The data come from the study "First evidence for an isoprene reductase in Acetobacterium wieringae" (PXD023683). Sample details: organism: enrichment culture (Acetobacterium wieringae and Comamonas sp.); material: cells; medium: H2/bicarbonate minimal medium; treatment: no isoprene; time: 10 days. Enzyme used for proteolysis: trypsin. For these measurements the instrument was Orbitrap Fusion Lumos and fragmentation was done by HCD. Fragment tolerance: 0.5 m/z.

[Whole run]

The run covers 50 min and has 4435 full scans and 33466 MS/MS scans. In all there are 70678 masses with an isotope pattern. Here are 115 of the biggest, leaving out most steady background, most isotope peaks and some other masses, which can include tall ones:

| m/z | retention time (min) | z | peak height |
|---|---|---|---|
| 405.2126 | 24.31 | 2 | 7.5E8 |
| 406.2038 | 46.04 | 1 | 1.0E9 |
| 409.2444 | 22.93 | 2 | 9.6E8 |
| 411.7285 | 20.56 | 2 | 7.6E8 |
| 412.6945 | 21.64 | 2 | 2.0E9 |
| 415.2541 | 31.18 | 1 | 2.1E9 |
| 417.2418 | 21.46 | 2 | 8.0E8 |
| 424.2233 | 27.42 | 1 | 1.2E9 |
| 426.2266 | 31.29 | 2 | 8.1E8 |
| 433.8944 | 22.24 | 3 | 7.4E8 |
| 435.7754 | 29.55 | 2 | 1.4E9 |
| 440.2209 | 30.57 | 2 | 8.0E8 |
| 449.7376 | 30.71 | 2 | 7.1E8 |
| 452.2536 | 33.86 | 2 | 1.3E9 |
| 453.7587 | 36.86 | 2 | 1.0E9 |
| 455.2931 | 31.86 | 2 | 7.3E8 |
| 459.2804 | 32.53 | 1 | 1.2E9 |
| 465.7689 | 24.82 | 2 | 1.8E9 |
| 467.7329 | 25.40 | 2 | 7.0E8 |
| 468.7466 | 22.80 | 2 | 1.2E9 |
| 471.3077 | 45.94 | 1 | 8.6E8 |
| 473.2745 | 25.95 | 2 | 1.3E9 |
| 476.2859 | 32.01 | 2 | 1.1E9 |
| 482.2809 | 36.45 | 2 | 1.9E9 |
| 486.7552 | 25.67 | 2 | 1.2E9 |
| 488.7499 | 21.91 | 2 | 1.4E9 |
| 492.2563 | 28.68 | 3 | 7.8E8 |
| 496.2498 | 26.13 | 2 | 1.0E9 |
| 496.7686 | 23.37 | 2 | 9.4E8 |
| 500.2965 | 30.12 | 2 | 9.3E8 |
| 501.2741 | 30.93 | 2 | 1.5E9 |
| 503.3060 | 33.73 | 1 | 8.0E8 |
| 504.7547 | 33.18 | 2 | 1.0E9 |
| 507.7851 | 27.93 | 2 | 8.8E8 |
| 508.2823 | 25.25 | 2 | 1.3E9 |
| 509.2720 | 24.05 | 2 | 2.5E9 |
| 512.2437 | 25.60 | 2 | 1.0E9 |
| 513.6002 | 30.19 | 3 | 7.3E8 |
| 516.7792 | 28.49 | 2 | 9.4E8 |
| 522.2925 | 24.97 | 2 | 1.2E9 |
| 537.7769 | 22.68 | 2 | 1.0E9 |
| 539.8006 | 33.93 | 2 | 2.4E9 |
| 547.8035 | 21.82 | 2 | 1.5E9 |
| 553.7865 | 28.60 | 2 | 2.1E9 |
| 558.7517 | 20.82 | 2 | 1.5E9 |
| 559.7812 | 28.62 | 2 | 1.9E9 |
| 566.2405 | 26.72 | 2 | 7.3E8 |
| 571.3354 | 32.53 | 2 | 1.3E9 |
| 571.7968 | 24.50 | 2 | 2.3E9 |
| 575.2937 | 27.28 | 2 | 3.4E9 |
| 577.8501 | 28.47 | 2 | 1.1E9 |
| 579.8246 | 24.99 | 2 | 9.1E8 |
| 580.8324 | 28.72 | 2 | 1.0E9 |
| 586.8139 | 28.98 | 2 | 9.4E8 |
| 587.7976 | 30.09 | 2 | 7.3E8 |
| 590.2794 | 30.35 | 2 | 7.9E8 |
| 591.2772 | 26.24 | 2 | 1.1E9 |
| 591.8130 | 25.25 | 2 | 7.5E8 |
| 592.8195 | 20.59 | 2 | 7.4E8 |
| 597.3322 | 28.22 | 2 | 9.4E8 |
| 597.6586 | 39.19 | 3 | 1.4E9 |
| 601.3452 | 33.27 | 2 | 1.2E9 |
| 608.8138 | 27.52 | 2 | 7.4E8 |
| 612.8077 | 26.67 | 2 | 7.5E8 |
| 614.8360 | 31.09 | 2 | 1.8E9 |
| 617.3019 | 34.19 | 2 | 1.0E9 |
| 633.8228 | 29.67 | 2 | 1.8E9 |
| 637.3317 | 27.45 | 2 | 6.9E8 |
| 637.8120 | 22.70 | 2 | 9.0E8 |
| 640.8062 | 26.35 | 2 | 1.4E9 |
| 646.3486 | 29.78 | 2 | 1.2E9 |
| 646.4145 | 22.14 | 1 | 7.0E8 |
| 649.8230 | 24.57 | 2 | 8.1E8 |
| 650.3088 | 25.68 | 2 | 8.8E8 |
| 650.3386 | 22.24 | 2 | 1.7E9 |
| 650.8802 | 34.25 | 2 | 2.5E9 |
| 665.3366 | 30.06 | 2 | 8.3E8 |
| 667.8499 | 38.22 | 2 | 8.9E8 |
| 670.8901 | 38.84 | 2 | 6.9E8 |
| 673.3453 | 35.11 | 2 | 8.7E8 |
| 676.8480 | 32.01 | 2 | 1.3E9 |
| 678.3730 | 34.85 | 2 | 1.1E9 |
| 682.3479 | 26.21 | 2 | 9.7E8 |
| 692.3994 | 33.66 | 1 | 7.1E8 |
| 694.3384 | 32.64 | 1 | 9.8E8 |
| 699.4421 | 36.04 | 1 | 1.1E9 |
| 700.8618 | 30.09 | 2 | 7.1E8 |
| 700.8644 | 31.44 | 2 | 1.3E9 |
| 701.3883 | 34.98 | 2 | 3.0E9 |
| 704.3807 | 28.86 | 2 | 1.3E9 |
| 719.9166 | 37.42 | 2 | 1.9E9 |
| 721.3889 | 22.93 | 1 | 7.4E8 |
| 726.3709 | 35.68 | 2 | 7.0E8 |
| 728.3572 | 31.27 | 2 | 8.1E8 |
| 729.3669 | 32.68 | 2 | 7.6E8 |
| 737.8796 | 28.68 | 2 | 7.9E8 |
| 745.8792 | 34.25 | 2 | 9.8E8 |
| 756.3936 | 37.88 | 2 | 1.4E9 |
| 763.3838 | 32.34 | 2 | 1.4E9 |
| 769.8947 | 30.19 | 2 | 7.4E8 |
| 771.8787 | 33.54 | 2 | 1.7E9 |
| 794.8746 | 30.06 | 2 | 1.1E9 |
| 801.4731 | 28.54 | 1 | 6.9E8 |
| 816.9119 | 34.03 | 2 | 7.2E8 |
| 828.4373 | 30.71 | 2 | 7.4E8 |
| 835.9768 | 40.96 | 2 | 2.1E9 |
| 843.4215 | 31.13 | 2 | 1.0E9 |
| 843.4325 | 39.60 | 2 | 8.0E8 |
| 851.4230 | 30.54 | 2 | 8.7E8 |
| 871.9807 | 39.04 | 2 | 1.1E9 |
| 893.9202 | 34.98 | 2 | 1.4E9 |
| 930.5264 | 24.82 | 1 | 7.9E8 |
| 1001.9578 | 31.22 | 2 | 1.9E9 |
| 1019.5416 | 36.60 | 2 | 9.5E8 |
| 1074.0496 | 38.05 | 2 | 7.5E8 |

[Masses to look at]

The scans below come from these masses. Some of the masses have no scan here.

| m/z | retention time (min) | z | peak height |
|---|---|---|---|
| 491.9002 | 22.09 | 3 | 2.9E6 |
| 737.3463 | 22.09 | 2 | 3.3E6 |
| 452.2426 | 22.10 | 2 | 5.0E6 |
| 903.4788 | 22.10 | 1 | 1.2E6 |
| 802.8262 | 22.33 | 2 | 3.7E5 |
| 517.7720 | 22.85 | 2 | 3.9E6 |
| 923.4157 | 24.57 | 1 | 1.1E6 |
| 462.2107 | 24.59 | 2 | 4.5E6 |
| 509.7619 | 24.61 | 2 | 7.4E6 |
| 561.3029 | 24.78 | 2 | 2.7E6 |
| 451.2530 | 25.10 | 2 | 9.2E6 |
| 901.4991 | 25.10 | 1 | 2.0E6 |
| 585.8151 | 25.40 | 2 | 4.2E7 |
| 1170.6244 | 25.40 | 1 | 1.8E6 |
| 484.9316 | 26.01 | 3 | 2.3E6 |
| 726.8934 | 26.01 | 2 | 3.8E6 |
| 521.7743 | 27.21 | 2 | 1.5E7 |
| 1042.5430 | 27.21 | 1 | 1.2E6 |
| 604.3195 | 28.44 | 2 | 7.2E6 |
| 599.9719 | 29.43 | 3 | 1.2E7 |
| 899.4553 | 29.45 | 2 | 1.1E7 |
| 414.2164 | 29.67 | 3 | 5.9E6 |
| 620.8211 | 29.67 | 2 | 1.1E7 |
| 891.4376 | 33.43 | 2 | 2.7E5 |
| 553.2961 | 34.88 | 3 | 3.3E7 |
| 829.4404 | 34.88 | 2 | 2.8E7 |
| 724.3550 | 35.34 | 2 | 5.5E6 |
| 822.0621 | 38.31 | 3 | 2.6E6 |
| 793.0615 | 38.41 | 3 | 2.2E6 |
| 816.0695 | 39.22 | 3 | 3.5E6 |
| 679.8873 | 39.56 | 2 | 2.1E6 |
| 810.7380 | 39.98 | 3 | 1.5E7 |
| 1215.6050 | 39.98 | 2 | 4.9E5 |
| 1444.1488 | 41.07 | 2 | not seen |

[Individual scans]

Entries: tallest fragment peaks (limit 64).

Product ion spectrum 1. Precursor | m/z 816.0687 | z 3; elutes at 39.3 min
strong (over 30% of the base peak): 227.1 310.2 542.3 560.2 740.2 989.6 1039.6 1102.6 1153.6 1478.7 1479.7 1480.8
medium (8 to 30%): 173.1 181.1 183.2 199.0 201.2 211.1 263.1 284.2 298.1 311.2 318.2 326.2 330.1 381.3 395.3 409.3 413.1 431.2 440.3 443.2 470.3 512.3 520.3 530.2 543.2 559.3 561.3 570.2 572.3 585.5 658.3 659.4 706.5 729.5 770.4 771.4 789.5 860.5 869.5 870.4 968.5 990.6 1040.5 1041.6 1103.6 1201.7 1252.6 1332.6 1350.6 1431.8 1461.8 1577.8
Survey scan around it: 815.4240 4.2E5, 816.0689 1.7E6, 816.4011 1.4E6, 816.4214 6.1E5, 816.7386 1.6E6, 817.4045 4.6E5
Annotated peaks: y2 +HK 284.2; y3 +W 470.3; y4 +D 585.5; y8 1039.6; y8²⁺ 520.3; y9 +N 1153.6; y10 +V 1252.6; y12 +PE 1478.7; y12²⁺ 740.2; y13 +V 1577.8; y13²⁺ 789.5; b2 +M[Oxidation]D 263.1; b5 +PTV 560.2; b7 +PL 770.4; b8 +V 869.5; b9 +V 968.5; b4-H2O 443.2; b5-H2O 542.3; b5-H2O iso1 543.2; b5 iso1 561.3; b7 iso1 771.4; b8 iso1 870.4; y8 iso1 1040.5; y12 iso1 1479.7
Assignment: M[Oxidation]DPTVPLVVPEVNPEDLDWHK 99%

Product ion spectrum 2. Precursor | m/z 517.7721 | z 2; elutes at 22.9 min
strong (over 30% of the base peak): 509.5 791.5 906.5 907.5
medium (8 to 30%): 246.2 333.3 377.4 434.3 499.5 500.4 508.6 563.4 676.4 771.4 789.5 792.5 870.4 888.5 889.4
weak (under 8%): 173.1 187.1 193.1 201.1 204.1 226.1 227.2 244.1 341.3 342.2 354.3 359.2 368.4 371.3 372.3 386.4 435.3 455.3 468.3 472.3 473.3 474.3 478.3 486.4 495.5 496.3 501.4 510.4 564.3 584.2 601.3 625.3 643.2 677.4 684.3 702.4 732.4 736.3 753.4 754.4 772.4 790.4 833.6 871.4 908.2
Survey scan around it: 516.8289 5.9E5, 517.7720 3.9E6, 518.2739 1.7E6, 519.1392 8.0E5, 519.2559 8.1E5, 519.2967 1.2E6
Annotated peaks: y2 +VK 246.2; y3 +S 333.3; y4 +T 434.3; y5 +E 563.4; y6 +L 676.4; y7 +D 791.5; y8 +D 906.5; b2 +KD 244.1; b3 +D 359.2; b4 +L 472.3; b5 +E 601.3; b6 +T 702.4; b7 +S 789.5; b8 +V 888.5; b2-H2O 226.1; b3-H2O 341.3; b3-NH3 342.2; b4-NH3 455.3; b5-NH3 584.2; b6-H2O 684.3; b7-H2O 771.4; b8-H2O 870.4; precursor-H2O²⁺ 508.6; y4 iso1 435.3; y5 iso1 564.3; y6 iso1 677.4; b7 iso1 790.4; y7 iso1 792.5; y8 iso1 907.5
Assignment: KDDLETSVK 99%

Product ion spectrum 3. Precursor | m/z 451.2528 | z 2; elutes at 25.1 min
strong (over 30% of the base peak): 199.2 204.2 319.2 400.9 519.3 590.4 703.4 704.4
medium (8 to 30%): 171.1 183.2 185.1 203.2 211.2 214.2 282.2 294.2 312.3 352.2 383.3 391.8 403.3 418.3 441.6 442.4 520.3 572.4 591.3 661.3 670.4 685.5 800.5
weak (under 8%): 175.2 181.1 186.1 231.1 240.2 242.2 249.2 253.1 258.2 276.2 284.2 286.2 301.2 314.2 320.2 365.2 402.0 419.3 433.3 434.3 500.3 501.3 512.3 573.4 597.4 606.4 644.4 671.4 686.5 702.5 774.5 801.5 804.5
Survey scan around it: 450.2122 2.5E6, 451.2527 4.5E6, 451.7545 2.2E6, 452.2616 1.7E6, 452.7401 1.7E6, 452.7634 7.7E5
Annotated peaks: y2 +GK 204.2; y3 +N[Deamidated] 319.2; y4 +V 418.3; y5 +T 519.3; y6 +A 590.4; y7 +L 703.4; y7²⁺ 352.2; y8 +P 800.5; y8²⁺ 400.9; b2 +TP 199.2; b3 +L 312.3; b4 +A 383.3; y3-H2O 301.2; y5-H2O 501.3; y6-H2O 572.4; y7-H2O 685.5; b2-H2O 181.1; b3-H2O 294.2; b4-H2O 365.2; a2 171.1; a3 284.2; precursor-H2O²⁺ 442.4; y4 iso1 419.3; y5 iso1 520.3; y6 iso1 591.3; y7 iso1 704.4; y8 iso1 801.5
Assignment: TPLATVN[Deamidated]GK 99%

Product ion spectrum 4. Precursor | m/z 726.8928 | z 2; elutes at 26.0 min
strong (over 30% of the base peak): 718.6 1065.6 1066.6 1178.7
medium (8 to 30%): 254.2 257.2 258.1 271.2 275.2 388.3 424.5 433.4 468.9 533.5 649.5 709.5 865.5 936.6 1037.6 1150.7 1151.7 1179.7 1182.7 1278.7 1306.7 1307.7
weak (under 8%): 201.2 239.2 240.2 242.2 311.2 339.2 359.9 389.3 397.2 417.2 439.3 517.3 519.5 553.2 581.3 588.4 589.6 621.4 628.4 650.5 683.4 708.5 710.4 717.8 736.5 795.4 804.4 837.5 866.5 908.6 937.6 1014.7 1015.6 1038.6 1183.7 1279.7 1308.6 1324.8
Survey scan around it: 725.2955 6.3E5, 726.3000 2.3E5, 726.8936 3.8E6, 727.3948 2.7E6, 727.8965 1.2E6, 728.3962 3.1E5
Annotated peaks: y2 +QK 275.2; y3 +I 388.3; y4 +E 517.3; y5 +A 588.4; y7 +SE 804.4; y9 +PI 1014.7; y11 +PA 1182.7; b2 +NR 271.2; b4 +PA 439.3; b6 +PI 649.5; b7 +S 736.5; b8 +E 865.5; b8²⁺ 433.4; b9 +A 936.6; b9²⁺ 468.9; b10 +E 1065.6; b10²⁺ 533.5; b11 +I 1178.7; b12 +Q 1306.7; y2-H2O 257.2; y2-NH3 258.1; b2-NH3 254.2; b8-H2O²⁺ 424.5; a6 621.4; a7 708.5; a8 837.5; a9 908.6; a10 1037.6; a11 1150.7; a12 1278.7; y3 iso1 389.3; b6 iso1 650.5; b8 iso1 866.5; b9 iso1 937.6; y9 iso1 1015.6; b10 iso1 1066.6; b11 iso1 1179.7; y11 iso1 1183.7; b12 iso1 1307.7
Assignment: NRPAPISEAEIQK 99%

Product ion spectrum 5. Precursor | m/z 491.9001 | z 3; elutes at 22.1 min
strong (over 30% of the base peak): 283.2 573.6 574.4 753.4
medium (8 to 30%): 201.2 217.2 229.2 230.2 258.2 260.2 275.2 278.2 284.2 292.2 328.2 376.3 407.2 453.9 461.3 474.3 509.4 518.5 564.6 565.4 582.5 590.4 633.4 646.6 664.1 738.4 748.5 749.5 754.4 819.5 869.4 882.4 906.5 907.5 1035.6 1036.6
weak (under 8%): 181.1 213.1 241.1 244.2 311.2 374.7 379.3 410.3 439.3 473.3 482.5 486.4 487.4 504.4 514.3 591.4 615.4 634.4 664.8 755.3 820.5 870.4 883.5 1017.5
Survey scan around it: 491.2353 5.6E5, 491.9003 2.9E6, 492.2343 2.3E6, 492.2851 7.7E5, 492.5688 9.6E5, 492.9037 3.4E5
Annotated peaks: y2 +KK 275.2; y3 +T 376.3; y4 +Q 504.4; y5 +E 633.4; y6 +D 748.5; y6²⁺ 374.7; y7 +A 819.5; y7²⁺ 410.3; y8 +S 906.5; y8²⁺ 453.9; y9 +E 1035.6; y9²⁺ 518.5; y10²⁺ +Q 582.5; y11²⁺ +Y 664.1; b2 +FY 311.2; b3 +Q 439.3; y4-H2O 486.4; y5-H2O 615.4; y9-H2O 1017.5; y9-H2O²⁺ 509.4; a2 283.2; y5 iso1 634.4; y6 iso1 749.5; y7 iso1 820.5; y8 iso1 907.5; y9 iso1 1036.6
Assignment: FYQESADEQTKK 99%

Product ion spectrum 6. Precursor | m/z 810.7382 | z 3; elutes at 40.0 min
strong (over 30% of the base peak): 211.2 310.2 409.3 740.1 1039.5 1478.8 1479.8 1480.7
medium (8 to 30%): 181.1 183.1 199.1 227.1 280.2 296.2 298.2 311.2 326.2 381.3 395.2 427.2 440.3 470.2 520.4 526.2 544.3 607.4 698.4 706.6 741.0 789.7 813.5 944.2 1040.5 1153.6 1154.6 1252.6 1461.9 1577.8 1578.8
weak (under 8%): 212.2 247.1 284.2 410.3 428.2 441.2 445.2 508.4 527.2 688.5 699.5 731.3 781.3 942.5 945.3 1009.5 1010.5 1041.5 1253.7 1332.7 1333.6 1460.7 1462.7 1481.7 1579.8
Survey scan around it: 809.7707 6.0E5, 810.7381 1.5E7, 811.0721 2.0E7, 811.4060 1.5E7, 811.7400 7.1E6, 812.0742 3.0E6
Relative to scan 1, the neutral mass is about 15.99 Da lighter. Shared peaks include that scan's y8, y8²⁺, y9, y10, y12, y12²⁺, y13 and y13²⁺. Moved by the same mass: scan 1's b2 to 247.1, b5 to 544.3.
Annotated peaks: y2 +HK 284.2; y3 +W 470.2; y5 +LD 698.4; y6 +D 813.5; y7 +E 942.5; y8 +P 1039.5; y8²⁺ 520.4; y9 +N 1153.6; y10 +V 1252.6; y12 +PE 1478.8; y12²⁺ 740.1; y13 +V 1577.8; y13²⁺ 789.7; y16²⁺ +PLV 944.2; b2 +MD 247.1; b4 +PT 445.2; b5 +V 544.3; y12-H2O 1460.7; b3-H2O 326.2; b4-H2O 427.2; b5-H2O 526.2; b4-H2O iso1 428.2; b5-H2O iso1 527.2; y5 iso1 699.5; y8 iso1 1040.5; y9 iso1 1154.6; y10 iso1 1253.7; y12 iso1 1479.8; y13 iso1 1578.8
Assignment: MDPTVPLVVPEVNPEDLDWHK 99%

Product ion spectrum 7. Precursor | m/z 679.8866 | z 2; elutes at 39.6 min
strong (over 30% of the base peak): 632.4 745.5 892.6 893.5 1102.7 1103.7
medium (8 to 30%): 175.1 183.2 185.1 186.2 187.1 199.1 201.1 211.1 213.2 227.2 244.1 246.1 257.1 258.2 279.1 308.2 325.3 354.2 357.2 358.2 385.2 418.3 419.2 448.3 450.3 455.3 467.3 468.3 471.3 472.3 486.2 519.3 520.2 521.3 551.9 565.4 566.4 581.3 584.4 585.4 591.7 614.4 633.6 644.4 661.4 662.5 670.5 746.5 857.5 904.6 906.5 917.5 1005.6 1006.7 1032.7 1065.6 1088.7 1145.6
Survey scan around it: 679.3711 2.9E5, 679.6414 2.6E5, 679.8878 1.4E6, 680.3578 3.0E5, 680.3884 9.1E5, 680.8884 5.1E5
Annotated peaks: y2 +VK 246.1; y4 +GD 418.3; y5 +T 519.3; y6 +I 632.4; y7 +I 745.5; y8 +F 892.6; y9 +I 1005.6; y10 +P 1102.7; y10²⁺ 551.9; y12²⁺ +AN 644.4; b3 +AAN 257.1; b4 +P 354.2; b5 +I 467.3; b6 +F 614.4; b5-NH3 450.3; y5 iso1 520.2; y6 iso1 633.6; y7 iso1 746.5; y8 iso1 893.5; y9 iso1 1006.7; y10 iso1 1103.7
Assignment: AANPIFIITGDVK 99%

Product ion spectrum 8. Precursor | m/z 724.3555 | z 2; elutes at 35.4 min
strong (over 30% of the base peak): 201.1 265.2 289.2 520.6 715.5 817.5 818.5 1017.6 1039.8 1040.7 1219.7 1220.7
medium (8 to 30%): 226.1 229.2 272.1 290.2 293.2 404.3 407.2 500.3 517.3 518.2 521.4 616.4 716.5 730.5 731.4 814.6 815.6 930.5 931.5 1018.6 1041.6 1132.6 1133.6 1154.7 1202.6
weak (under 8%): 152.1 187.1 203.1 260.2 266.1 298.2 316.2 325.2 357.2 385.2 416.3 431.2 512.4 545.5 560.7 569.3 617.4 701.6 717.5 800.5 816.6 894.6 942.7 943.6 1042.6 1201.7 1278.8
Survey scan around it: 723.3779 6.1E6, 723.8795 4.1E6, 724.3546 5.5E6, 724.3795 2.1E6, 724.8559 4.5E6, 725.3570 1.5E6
Annotated peaks: y2 +NR 289.2; y3 +D 404.3; y4 +I 517.3; y5 +V 616.4; y6 +N 730.5; y7 +S 817.5; y8 +I 930.5; y9 +S 1017.6; y10 +D 1132.6; y11 +S 1219.7; b2 +DI 229.2; b3 +S 316.2; b4 +D 431.2; b5 +S 518.2; b9 931.5; y2-NH3 272.1; y7-NH3 800.5; y11-H2O 1201.7; y11-NH3 1202.6; b3-H2O 298.2; a2 201.1; b5-H2O or y4-NH3 500.3; precursor-H2O²⁺ 715.5; y5 iso1 617.4; y6 iso1 731.4; y7 iso1 818.5; y9 iso1 1018.6; y10 iso1 1133.6; y11 iso1 1220.7
Assignment: DISDSISNVIDNR 99%

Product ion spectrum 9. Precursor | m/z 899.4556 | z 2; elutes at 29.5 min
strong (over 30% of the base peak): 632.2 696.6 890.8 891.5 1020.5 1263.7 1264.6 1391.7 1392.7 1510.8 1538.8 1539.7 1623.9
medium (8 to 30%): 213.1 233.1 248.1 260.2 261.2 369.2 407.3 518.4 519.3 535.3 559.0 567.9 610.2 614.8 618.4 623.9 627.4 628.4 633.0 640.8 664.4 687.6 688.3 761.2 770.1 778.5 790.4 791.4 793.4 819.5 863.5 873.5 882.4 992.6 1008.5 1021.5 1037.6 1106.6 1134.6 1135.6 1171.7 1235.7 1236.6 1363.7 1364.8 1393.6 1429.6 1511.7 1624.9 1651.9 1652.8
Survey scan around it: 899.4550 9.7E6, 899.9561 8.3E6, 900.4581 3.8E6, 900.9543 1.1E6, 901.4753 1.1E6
Annotated peaks: y2 +IK 260.2; y3 +F 407.3; y4 +Q 535.3; y5 +E 664.4; y6 +N 778.5; y8 +TE 1008.5; y9 +Y 1171.7; y11 +EE 1429.6; y12²⁺ +R 793.4; b2 +VL 213.1; b3 +R 369.2; b5 +EE 627.4; b6 +Y 790.4; b7 +T 891.5; b8 +E 1020.5; b9 +N 1134.6; b9²⁺ 567.9; b10 +E 1263.7; b10²⁺ 632.2; b11 +Q 1391.7; b11²⁺ 696.6; b12 +F 1538.8; b12²⁺ 770.1; b13 +I 1651.9; y4-NH3 518.4; b7-H2O 873.5; a7 863.5; a9 1106.6; a10 1235.7; a11 1363.7; precursor-H2O²⁺ 890.8; b6 iso1 791.4; b8 iso1 1021.5; b9 iso1 1135.6; b10 iso1 1264.6; b11 iso1 1392.7; b12 iso1 1539.7; b13 iso1 1652.8
Assignment: VLREEYTENEQFIK 99%

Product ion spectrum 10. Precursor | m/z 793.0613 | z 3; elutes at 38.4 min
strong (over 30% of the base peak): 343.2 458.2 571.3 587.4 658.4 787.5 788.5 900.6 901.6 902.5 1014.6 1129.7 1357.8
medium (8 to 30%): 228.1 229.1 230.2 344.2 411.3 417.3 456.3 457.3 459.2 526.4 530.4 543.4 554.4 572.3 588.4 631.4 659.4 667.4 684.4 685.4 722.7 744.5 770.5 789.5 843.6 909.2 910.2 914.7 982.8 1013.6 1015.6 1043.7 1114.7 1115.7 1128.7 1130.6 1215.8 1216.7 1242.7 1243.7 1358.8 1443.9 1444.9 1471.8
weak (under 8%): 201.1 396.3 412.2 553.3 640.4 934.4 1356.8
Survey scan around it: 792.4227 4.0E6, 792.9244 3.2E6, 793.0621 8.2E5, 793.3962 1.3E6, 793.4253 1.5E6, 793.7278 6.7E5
Annotated peaks: y5 631.4; y6 +I 744.5; y7 +V 843.6; y8 +A 914.7; y8²⁺ 458.2; y9 +E 1043.7; y10 +A 1114.7; y11 +T 1215.8; y13 +PM 1443.9; y13²⁺ 722.7; y17²⁺ 909.2; y18²⁺ +F 982.8; b9 934.4; y14-H2O²⁺ 770.5; b4-H2O 396.3; b5-H2O 543.4; precursor-H2O³⁺ 787.5; y10 iso1 1115.7; y11 iso1 1216.7; y13 iso1 1444.9
Assignment: EGINFSN[Deamidated]GNPMTAEAVIENLKK 80% or EGINFSNGN[Deamidated]PMTAEAVIENLKK 20%

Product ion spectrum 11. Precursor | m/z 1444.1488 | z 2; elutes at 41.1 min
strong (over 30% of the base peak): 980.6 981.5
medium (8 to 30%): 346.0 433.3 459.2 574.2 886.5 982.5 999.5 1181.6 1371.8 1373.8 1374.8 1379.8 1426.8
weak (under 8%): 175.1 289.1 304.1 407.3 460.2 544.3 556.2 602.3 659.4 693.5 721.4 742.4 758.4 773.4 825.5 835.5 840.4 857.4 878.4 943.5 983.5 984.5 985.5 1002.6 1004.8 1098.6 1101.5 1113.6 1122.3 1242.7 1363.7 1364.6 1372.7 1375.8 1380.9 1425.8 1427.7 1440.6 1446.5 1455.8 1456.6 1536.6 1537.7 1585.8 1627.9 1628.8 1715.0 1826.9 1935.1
Annotated peaks: y5 544.3; y6 +N[Deamidated] 659.4; y7 +N 773.4; y8 +I 886.5; y9 +G 943.5; y11 +GI 1113.6; y12 +E 1242.7; y13 +E 1371.8; y15 +TI 1585.8; b3 +GDM 304.1; y13 iso1 1372.7
Assignment: GDMPASEEEVQETIEEGIGINN[Deamidated]GWGPK 85%

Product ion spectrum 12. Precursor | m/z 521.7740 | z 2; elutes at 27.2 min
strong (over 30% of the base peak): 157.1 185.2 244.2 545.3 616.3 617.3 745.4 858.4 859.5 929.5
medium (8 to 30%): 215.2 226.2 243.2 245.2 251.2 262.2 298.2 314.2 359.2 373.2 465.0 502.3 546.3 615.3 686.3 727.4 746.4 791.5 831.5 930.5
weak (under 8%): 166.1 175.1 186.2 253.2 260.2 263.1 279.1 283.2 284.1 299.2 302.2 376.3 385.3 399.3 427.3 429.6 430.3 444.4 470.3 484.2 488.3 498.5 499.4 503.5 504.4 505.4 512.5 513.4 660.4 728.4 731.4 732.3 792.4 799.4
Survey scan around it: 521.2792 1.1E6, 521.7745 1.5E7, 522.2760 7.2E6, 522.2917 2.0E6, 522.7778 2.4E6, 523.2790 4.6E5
Annotated peaks: y2 +PK 244.2; y3 +D 359.2; y4 +E 488.3; y5 +G 545.3; y6 +A 616.3; y7 +E 745.4; y7²⁺ 373.2; y8 +L 858.4; y9 +A 929.5; b2 +LA 185.2; b3 +L 298.2; b4 +E 427.3; b5 +A 498.5; b8 +GED 799.4; y2-H2O 226.2; y7-H2O 727.4; a2 157.1; a4 399.3; y5 iso1 546.3; y6 iso1 617.3; y7 iso1 746.4; y8 iso1 859.5; y9 iso1 930.5
Assignment: LALEAGEDPK 99%

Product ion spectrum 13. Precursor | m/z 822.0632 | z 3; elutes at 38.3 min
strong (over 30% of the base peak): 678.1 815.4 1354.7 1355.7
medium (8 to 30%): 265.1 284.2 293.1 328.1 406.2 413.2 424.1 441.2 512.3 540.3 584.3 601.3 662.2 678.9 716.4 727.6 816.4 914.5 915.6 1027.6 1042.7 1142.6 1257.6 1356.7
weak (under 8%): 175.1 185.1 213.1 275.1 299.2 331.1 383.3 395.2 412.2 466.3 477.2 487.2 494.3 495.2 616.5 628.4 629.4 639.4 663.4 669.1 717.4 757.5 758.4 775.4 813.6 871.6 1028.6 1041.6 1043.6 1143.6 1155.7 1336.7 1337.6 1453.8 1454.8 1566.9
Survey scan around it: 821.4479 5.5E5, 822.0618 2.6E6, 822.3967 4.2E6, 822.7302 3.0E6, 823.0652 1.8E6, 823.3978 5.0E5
Annotated peaks: y1 +R 175.1; y6 716.4; y13 1453.8; y13²⁺ 727.6; b2 +SP 185.1; b8 813.6; b9 +T 914.5; y5-NH3 628.4; y9²⁺ or y14-NH3³⁺ 512.3; y12²⁺ or b13²⁺ 678.1; y12 or b13 1354.7; y6 iso1 717.4; b9 iso1 915.6; y13 iso1 1454.8
Assignment: SPIGVDEDTPVDESGLHAYGLHR 90%

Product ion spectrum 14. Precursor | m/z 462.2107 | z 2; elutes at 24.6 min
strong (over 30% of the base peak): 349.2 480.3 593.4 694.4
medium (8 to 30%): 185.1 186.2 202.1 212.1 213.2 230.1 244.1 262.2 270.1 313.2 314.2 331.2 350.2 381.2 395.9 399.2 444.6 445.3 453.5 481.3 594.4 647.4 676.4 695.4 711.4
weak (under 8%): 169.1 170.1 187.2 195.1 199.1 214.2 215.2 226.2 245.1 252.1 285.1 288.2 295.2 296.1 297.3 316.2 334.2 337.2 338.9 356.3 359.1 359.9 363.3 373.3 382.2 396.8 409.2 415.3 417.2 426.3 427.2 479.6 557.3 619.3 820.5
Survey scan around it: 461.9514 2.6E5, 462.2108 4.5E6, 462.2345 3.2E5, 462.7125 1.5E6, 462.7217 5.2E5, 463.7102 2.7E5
Annotated peaks: y2 +DK 262.2; y3 +S 349.2; y4 +M 480.3; y5 +L 593.4; y6 +T 694.4; b2 +DN 230.1; b3 +T 331.2; y2-H2O 244.1; y6-H2O 676.4; y7-H2O²⁺ 395.9; b2-H2O 212.1; b2-NH3 213.2; b3-H2O 313.2; b4-H2O 426.3; b4-NH3 427.2; b5-H2O 557.3; a2 202.1; precursor-H2O²⁺ 453.5; y3 iso1 350.2; y4 iso1 481.3; y5 iso1 594.4; y6 iso1 695.4
Assignment: DNTLMSDK 99%

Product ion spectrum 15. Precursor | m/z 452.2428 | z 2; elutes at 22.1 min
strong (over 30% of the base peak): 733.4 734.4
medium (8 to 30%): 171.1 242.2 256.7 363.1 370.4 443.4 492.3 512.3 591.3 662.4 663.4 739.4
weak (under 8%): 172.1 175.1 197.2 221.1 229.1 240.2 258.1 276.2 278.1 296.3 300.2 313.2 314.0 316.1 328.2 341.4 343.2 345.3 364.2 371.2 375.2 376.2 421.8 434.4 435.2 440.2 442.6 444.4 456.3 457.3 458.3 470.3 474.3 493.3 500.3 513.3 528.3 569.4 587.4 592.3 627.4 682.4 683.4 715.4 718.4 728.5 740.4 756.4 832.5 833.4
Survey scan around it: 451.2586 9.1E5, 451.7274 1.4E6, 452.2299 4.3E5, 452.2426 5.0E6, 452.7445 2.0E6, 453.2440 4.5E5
Annotated peaks: y2 +EK 276.2; y3 +S 363.1; y4 +E 492.3; y5 +V 591.3; y6 +A 662.4; y7 +A 733.4; y8 +V 832.5; b2 +AV 171.1; b3 +A 242.2; b4 +A 313.2; y4-H2O 474.3; y7-H2O 715.4; b8-H2O 739.4; precursor-H2O²⁺ 443.4; y3 iso1 364.2; y4 iso1 493.3; y5 iso1 592.3; y6 iso1 663.4; y7 iso1 734.4; b8-H2O iso1 740.4
Assignment: AVAAVESEK 99%

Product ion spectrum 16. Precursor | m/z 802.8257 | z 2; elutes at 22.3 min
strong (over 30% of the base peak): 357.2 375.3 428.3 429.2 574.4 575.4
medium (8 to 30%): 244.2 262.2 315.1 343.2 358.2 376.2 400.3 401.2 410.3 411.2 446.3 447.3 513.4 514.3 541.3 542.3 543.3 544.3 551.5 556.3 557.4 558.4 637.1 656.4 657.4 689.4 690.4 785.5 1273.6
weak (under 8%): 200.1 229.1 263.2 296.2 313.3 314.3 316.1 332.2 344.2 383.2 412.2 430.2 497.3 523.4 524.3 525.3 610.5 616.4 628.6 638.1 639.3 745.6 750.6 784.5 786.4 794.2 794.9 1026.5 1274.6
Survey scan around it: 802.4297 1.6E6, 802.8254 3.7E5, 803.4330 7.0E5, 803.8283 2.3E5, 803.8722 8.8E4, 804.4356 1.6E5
Annotated peaks: no ion series assigned
Assignment: no confident match

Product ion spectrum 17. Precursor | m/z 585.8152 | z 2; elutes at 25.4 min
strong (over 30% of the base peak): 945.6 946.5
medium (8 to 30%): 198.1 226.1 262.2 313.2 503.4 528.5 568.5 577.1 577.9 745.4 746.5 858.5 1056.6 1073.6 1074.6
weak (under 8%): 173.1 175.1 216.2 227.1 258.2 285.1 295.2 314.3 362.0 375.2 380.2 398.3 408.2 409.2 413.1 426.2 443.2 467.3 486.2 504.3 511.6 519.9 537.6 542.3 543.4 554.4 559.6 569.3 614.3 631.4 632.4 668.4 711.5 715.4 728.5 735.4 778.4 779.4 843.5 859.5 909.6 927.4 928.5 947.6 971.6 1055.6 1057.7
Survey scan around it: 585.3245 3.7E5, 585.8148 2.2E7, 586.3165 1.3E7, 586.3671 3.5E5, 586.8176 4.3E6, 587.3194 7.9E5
Annotated peaks: y1 +R 175.1; y2 +S 262.2; y3 +L 375.2; y4 +Q 503.4; y5 +Q 631.4; y6 +N 745.4; y7 +L 858.5; y8 +S 945.6; y9 +Q 1073.6; b2 +PQ 226.1; b3 +S 313.2; b4 +L 426.2; b6 +NQ 668.4; y5-NH3 614.3; y6-NH3 728.5; y8-NH3 928.5; y9-H2O 1055.6; y9-NH3 1056.6; y9-H2O²⁺ 528.5; b3-H2O 295.2; a2 198.1; precursor-H2O²⁺ 577.1; y4 iso1 504.3; y6 iso1 746.5; y7 iso1 859.5; y8 iso1 946.5; y9-NH3 iso1 1057.7; y9 iso1 1074.6
Assignment: PQSLNQQLSR 99%

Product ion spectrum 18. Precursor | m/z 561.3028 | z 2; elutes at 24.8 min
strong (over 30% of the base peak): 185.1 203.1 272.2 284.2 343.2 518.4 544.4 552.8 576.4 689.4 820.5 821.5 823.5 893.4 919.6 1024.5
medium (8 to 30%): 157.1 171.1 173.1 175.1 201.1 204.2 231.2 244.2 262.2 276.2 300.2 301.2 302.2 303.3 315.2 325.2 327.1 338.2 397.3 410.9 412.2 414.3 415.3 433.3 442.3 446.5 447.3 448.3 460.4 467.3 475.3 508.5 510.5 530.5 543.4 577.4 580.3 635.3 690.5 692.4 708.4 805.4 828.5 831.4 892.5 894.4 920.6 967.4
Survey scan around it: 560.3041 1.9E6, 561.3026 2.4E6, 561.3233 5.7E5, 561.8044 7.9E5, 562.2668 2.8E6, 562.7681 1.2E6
Annotated peaks: y4 475.3; y5 +T 576.4; y6 +L 689.4; y7 +M 820.5; y7²⁺ 410.9; y8 +V 919.6; y8²⁺ 460.4; b2 +TT 203.1; b3 +V 302.2; b4 +M 433.3; b2-H2O 185.1; b3-H2O 284.2; b4-H2O 415.3; a2 175.1; y5 iso1 577.4; y6 iso1 690.5; y7 iso1 821.5; y8 iso1 920.6
Assignment: TTVMLTGDRK 98%

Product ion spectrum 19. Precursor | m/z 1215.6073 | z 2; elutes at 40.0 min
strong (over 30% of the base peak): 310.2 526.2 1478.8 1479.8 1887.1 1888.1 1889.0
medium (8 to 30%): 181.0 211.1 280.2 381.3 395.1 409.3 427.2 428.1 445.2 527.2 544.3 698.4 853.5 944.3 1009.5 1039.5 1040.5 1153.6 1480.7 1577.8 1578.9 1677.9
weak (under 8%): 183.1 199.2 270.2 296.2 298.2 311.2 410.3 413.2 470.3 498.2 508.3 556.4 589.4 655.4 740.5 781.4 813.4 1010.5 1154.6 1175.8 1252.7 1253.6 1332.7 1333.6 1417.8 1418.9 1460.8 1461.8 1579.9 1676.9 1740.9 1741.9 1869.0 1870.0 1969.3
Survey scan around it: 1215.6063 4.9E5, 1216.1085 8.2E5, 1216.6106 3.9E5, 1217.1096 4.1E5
The same neutral mass as scan 6, in a different charge state and at about the same time. Shared peaks include scan 6's y5, y6, y8, y9, y10, y12, y13 and y16²⁺.
Annotated peaks: y3 +WHK 470.3; y5 +LD 698.4; y6 +D 813.4; y8 +PE 1039.5; y9 +N 1153.6; y10 +V 1252.7; y12 +PE 1478.8; y13 +V 1577.8; y14 +V 1676.9; y16 +PL 1887.1; y16²⁺ 944.3; b4 445.2; b5 +V 544.3; b8 +PLV 853.5; y12-NH3 1461.8; y16-H2O 1869.0; b4-H2O 427.2; b5-H2O 526.2; b4-H2O iso1 428.1; b5-H2O iso1 527.2; y8 iso1 1040.5; y9 iso1 1154.6; y10 iso1 1253.6; y12 iso1 1479.8; y13 iso1 1578.9; y16 iso1 1888.1
Assignment: MDPTVPLVVPEVNPEDLDWHK 99%

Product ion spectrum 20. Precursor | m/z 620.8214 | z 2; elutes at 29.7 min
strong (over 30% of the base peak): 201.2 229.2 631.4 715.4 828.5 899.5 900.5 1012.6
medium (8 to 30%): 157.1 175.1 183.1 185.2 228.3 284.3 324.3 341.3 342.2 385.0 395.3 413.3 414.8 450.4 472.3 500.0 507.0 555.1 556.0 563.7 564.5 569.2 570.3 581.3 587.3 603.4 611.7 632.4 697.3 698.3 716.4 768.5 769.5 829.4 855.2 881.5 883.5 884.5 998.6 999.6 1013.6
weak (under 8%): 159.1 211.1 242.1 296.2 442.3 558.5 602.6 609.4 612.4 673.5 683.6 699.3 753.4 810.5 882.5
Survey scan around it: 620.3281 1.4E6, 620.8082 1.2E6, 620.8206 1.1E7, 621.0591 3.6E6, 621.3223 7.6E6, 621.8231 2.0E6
Annotated peaks: y2 +HK 284.3; y3 +G 341.3; y4 +M 472.3; y5 +D 587.3; y6 +Q 715.4; y7 +L 828.5; y7²⁺ 414.8; y8 +A 899.5; y8²⁺ 450.4; y9 +I 1012.6; y9²⁺ 507.0; b2 +EV 229.2; b3 +I 342.2; b4 +A 413.3; y6-H2O 697.3; y6-NH3 698.3; y7-H2O 810.5; y8-H2O 881.5; b2-H2O 211.1; b4-H2O 395.3; b8-NH3 883.5; a2 201.2; b3-H2O or y3-NH3 324.3; y6-NH3 iso1 699.3; y6 iso1 716.4; y7 iso1 829.4; y9 iso1 1013.6
Assignment: EVIALQDMGHK 99%

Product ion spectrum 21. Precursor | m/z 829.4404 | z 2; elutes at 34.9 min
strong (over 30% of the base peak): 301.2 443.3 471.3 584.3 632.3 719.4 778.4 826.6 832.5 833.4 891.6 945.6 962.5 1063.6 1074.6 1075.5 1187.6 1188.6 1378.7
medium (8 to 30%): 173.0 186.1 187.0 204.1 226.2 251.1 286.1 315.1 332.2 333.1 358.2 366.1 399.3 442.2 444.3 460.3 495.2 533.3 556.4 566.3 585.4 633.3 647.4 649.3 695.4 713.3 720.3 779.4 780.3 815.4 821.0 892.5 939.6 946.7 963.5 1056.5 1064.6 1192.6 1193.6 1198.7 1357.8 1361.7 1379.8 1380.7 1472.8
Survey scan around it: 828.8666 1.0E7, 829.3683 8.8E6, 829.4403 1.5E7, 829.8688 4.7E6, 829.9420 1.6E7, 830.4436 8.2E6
Annotated peaks: y3 +ANK 332.2; y4 +Q 460.3; y6 +GD 632.3; y7 +S 719.4; y8 +L 832.5; y9 +I 945.6; y10 +E 1074.6; y11 +I 1187.6; y13 +GL 1357.8; y14 +D 1472.8; b2 +GK 186.1; b3 +D 301.2; b4 +G 358.2; b5 +L 471.3; b6 +I 584.3; b7 +E 713.3; b8 +I 826.6; b9 +L 939.6; b12 +SGD 1198.7; y3-NH3 315.1; y4-H2O 442.2; y8-NH3 815.4; y10-H2O 1056.5; b6-H2O 566.3; b7-H2O 695.4; a6 556.4; a5 or y4-NH3 443.3; b6 iso1 585.4; y7 iso1 720.3; y8 iso1 833.4; y9 iso1 946.7; y10 iso1 1075.5; y11 iso1 1188.6
Assignment: GKDGLIEILSGDQANK 99%

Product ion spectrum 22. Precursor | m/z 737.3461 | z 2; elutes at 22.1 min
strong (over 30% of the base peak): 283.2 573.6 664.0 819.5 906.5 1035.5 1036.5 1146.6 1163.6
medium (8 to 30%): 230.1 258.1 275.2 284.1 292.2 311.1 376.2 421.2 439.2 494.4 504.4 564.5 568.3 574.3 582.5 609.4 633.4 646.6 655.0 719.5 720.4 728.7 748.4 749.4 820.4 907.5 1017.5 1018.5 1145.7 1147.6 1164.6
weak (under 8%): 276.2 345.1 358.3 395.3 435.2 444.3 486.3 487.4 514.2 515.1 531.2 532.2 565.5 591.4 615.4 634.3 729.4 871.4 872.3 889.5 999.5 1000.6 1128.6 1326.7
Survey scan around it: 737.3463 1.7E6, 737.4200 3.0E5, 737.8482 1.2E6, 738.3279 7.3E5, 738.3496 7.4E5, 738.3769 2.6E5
Same neutral mass as scan 5, in a different charge state and at about the same time. Shared peaks include that scan's y4, y5, y6, y7, y8, y9, y10²⁺ and y11²⁺.
Annotated peaks: y2 +KK 275.2; y3 +T 376.2; y4 +Q 504.4; y5 +E 633.4; y6 +D 748.4; y7 +A 819.5; y8 +S 906.5; y9 +E 1035.5; y10 +Q 1163.6; y10²⁺ 582.5; y11 +Y 1326.7; y11²⁺ 664.0; b2 +FY 311.1; b3 +Q 439.2; b4 +E 568.3; y2-NH3 258.1; y3-H2O 358.3; y4-H2O 486.3; y5-H2O 615.4; y8-NH3 889.5; y9-H2O 1017.5; y10-NH3 1146.6; y11-H2O²⁺ 655.0; b3-H2O 421.2; a2 283.2; y5 iso1 634.3; y6 iso1 749.4; y7 iso1 820.4; y8 iso1 907.5; y9 iso1 1036.5; y10-NH3 iso1 1147.6; y10 iso1 1164.6
Assignment: FYQESADEQTKK 99%

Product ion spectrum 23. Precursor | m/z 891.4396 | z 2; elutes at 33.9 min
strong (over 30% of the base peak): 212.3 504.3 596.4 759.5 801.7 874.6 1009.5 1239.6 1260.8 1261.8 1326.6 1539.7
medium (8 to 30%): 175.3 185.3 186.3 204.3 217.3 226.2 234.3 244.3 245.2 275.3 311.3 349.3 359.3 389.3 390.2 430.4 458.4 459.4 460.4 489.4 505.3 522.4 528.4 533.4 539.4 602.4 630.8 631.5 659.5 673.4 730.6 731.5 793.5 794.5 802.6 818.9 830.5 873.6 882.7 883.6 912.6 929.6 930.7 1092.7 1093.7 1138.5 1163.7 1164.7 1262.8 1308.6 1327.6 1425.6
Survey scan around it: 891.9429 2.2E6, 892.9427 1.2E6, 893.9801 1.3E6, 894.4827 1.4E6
Annotated peaks: y2 +GK 204.3; y3 +A 275.3; y5 +TL 489.4; y8 +GAL 730.6; y9 +A 801.7; y10 +Q 929.6; y11 +Y 1092.7; y12 +A 1163.7; y13 +P 1260.8; b2 +QD 244.3; b4 +YD 522.4; y10-NH3 912.6; b2-H2O 226.2; b3-H2O 389.3; b3-NH3 390.2; b4-H2O 504.3; b5-NH3 or y6 602.4; b6-NH3 or y7 673.4; precursor-H2O²⁺ 882.7; y8 iso1 731.5; y9 iso1 802.6; y10 iso1 930.7; y11 iso1 1093.7; y12 iso1 1164.7; y13 iso1 1261.8
Assignment: QDYDPAYQAGALTLAGK 99%

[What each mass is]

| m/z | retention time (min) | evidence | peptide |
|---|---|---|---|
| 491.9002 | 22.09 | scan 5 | FYQESADEQTKK |
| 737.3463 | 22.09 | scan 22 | FYQESADEQTKK |
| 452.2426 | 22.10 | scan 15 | AVAAVESEK |
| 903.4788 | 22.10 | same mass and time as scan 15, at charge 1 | AVAAVESEK |
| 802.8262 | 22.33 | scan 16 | unlabelled |
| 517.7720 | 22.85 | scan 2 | KDDLETSVK |
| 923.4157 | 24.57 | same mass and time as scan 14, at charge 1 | DNTLMSDK |
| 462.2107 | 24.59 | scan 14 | DNTLMSDK |
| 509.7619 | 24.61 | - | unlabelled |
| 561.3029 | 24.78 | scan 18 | TTVMLTGDRK |
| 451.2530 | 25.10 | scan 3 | TPLATVN[Deamidated]GK |
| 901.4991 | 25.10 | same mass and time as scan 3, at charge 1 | TPLATVN[Deamidated]GK |
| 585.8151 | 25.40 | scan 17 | PQSLNQQLSR |
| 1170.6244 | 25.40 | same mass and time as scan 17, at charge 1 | PQSLNQQLSR |
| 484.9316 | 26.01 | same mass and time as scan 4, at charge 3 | NRPAPISEAEIQK |
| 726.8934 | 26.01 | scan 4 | NRPAPISEAEIQK |
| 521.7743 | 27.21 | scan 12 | LALEAGEDPK |
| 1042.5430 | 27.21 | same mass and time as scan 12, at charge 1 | LALEAGEDPK |
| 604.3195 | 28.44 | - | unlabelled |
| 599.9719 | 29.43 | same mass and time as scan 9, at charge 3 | VLREEYTENEQFIK |
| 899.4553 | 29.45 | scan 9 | VLREEYTENEQFIK |
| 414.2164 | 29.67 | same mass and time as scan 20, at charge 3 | EVIALQDMGHK |
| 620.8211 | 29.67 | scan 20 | EVIALQDMGHK |
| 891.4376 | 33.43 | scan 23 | QDYDPAYQAGALTLAGK |
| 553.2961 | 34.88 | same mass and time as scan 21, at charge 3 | GKDGLIEILSGDQANK |
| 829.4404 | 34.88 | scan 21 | GKDGLIEILSGDQANK |
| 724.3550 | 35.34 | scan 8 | DISDSISNVIDNR |
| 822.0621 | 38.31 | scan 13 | SPIGVDEDTPVDESGLHAYGLHR |
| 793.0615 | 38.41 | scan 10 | EGINFSN[Deamidated]GNPMTAEAVIENLKK (site uncertain) |
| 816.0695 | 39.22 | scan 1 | M[Oxidation]DPTVPLVVPEVNPEDLDWHK |
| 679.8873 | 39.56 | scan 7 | AANPIFIITGDVK |
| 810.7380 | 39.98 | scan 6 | MDPTVPLVVPEVNPEDLDWHK |
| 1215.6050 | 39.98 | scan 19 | MDPTVPLVVPEVNPEDLDWHK |
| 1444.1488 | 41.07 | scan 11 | GDMPASEEEVQETIEEGIGINN[Deamidated]GWGPK |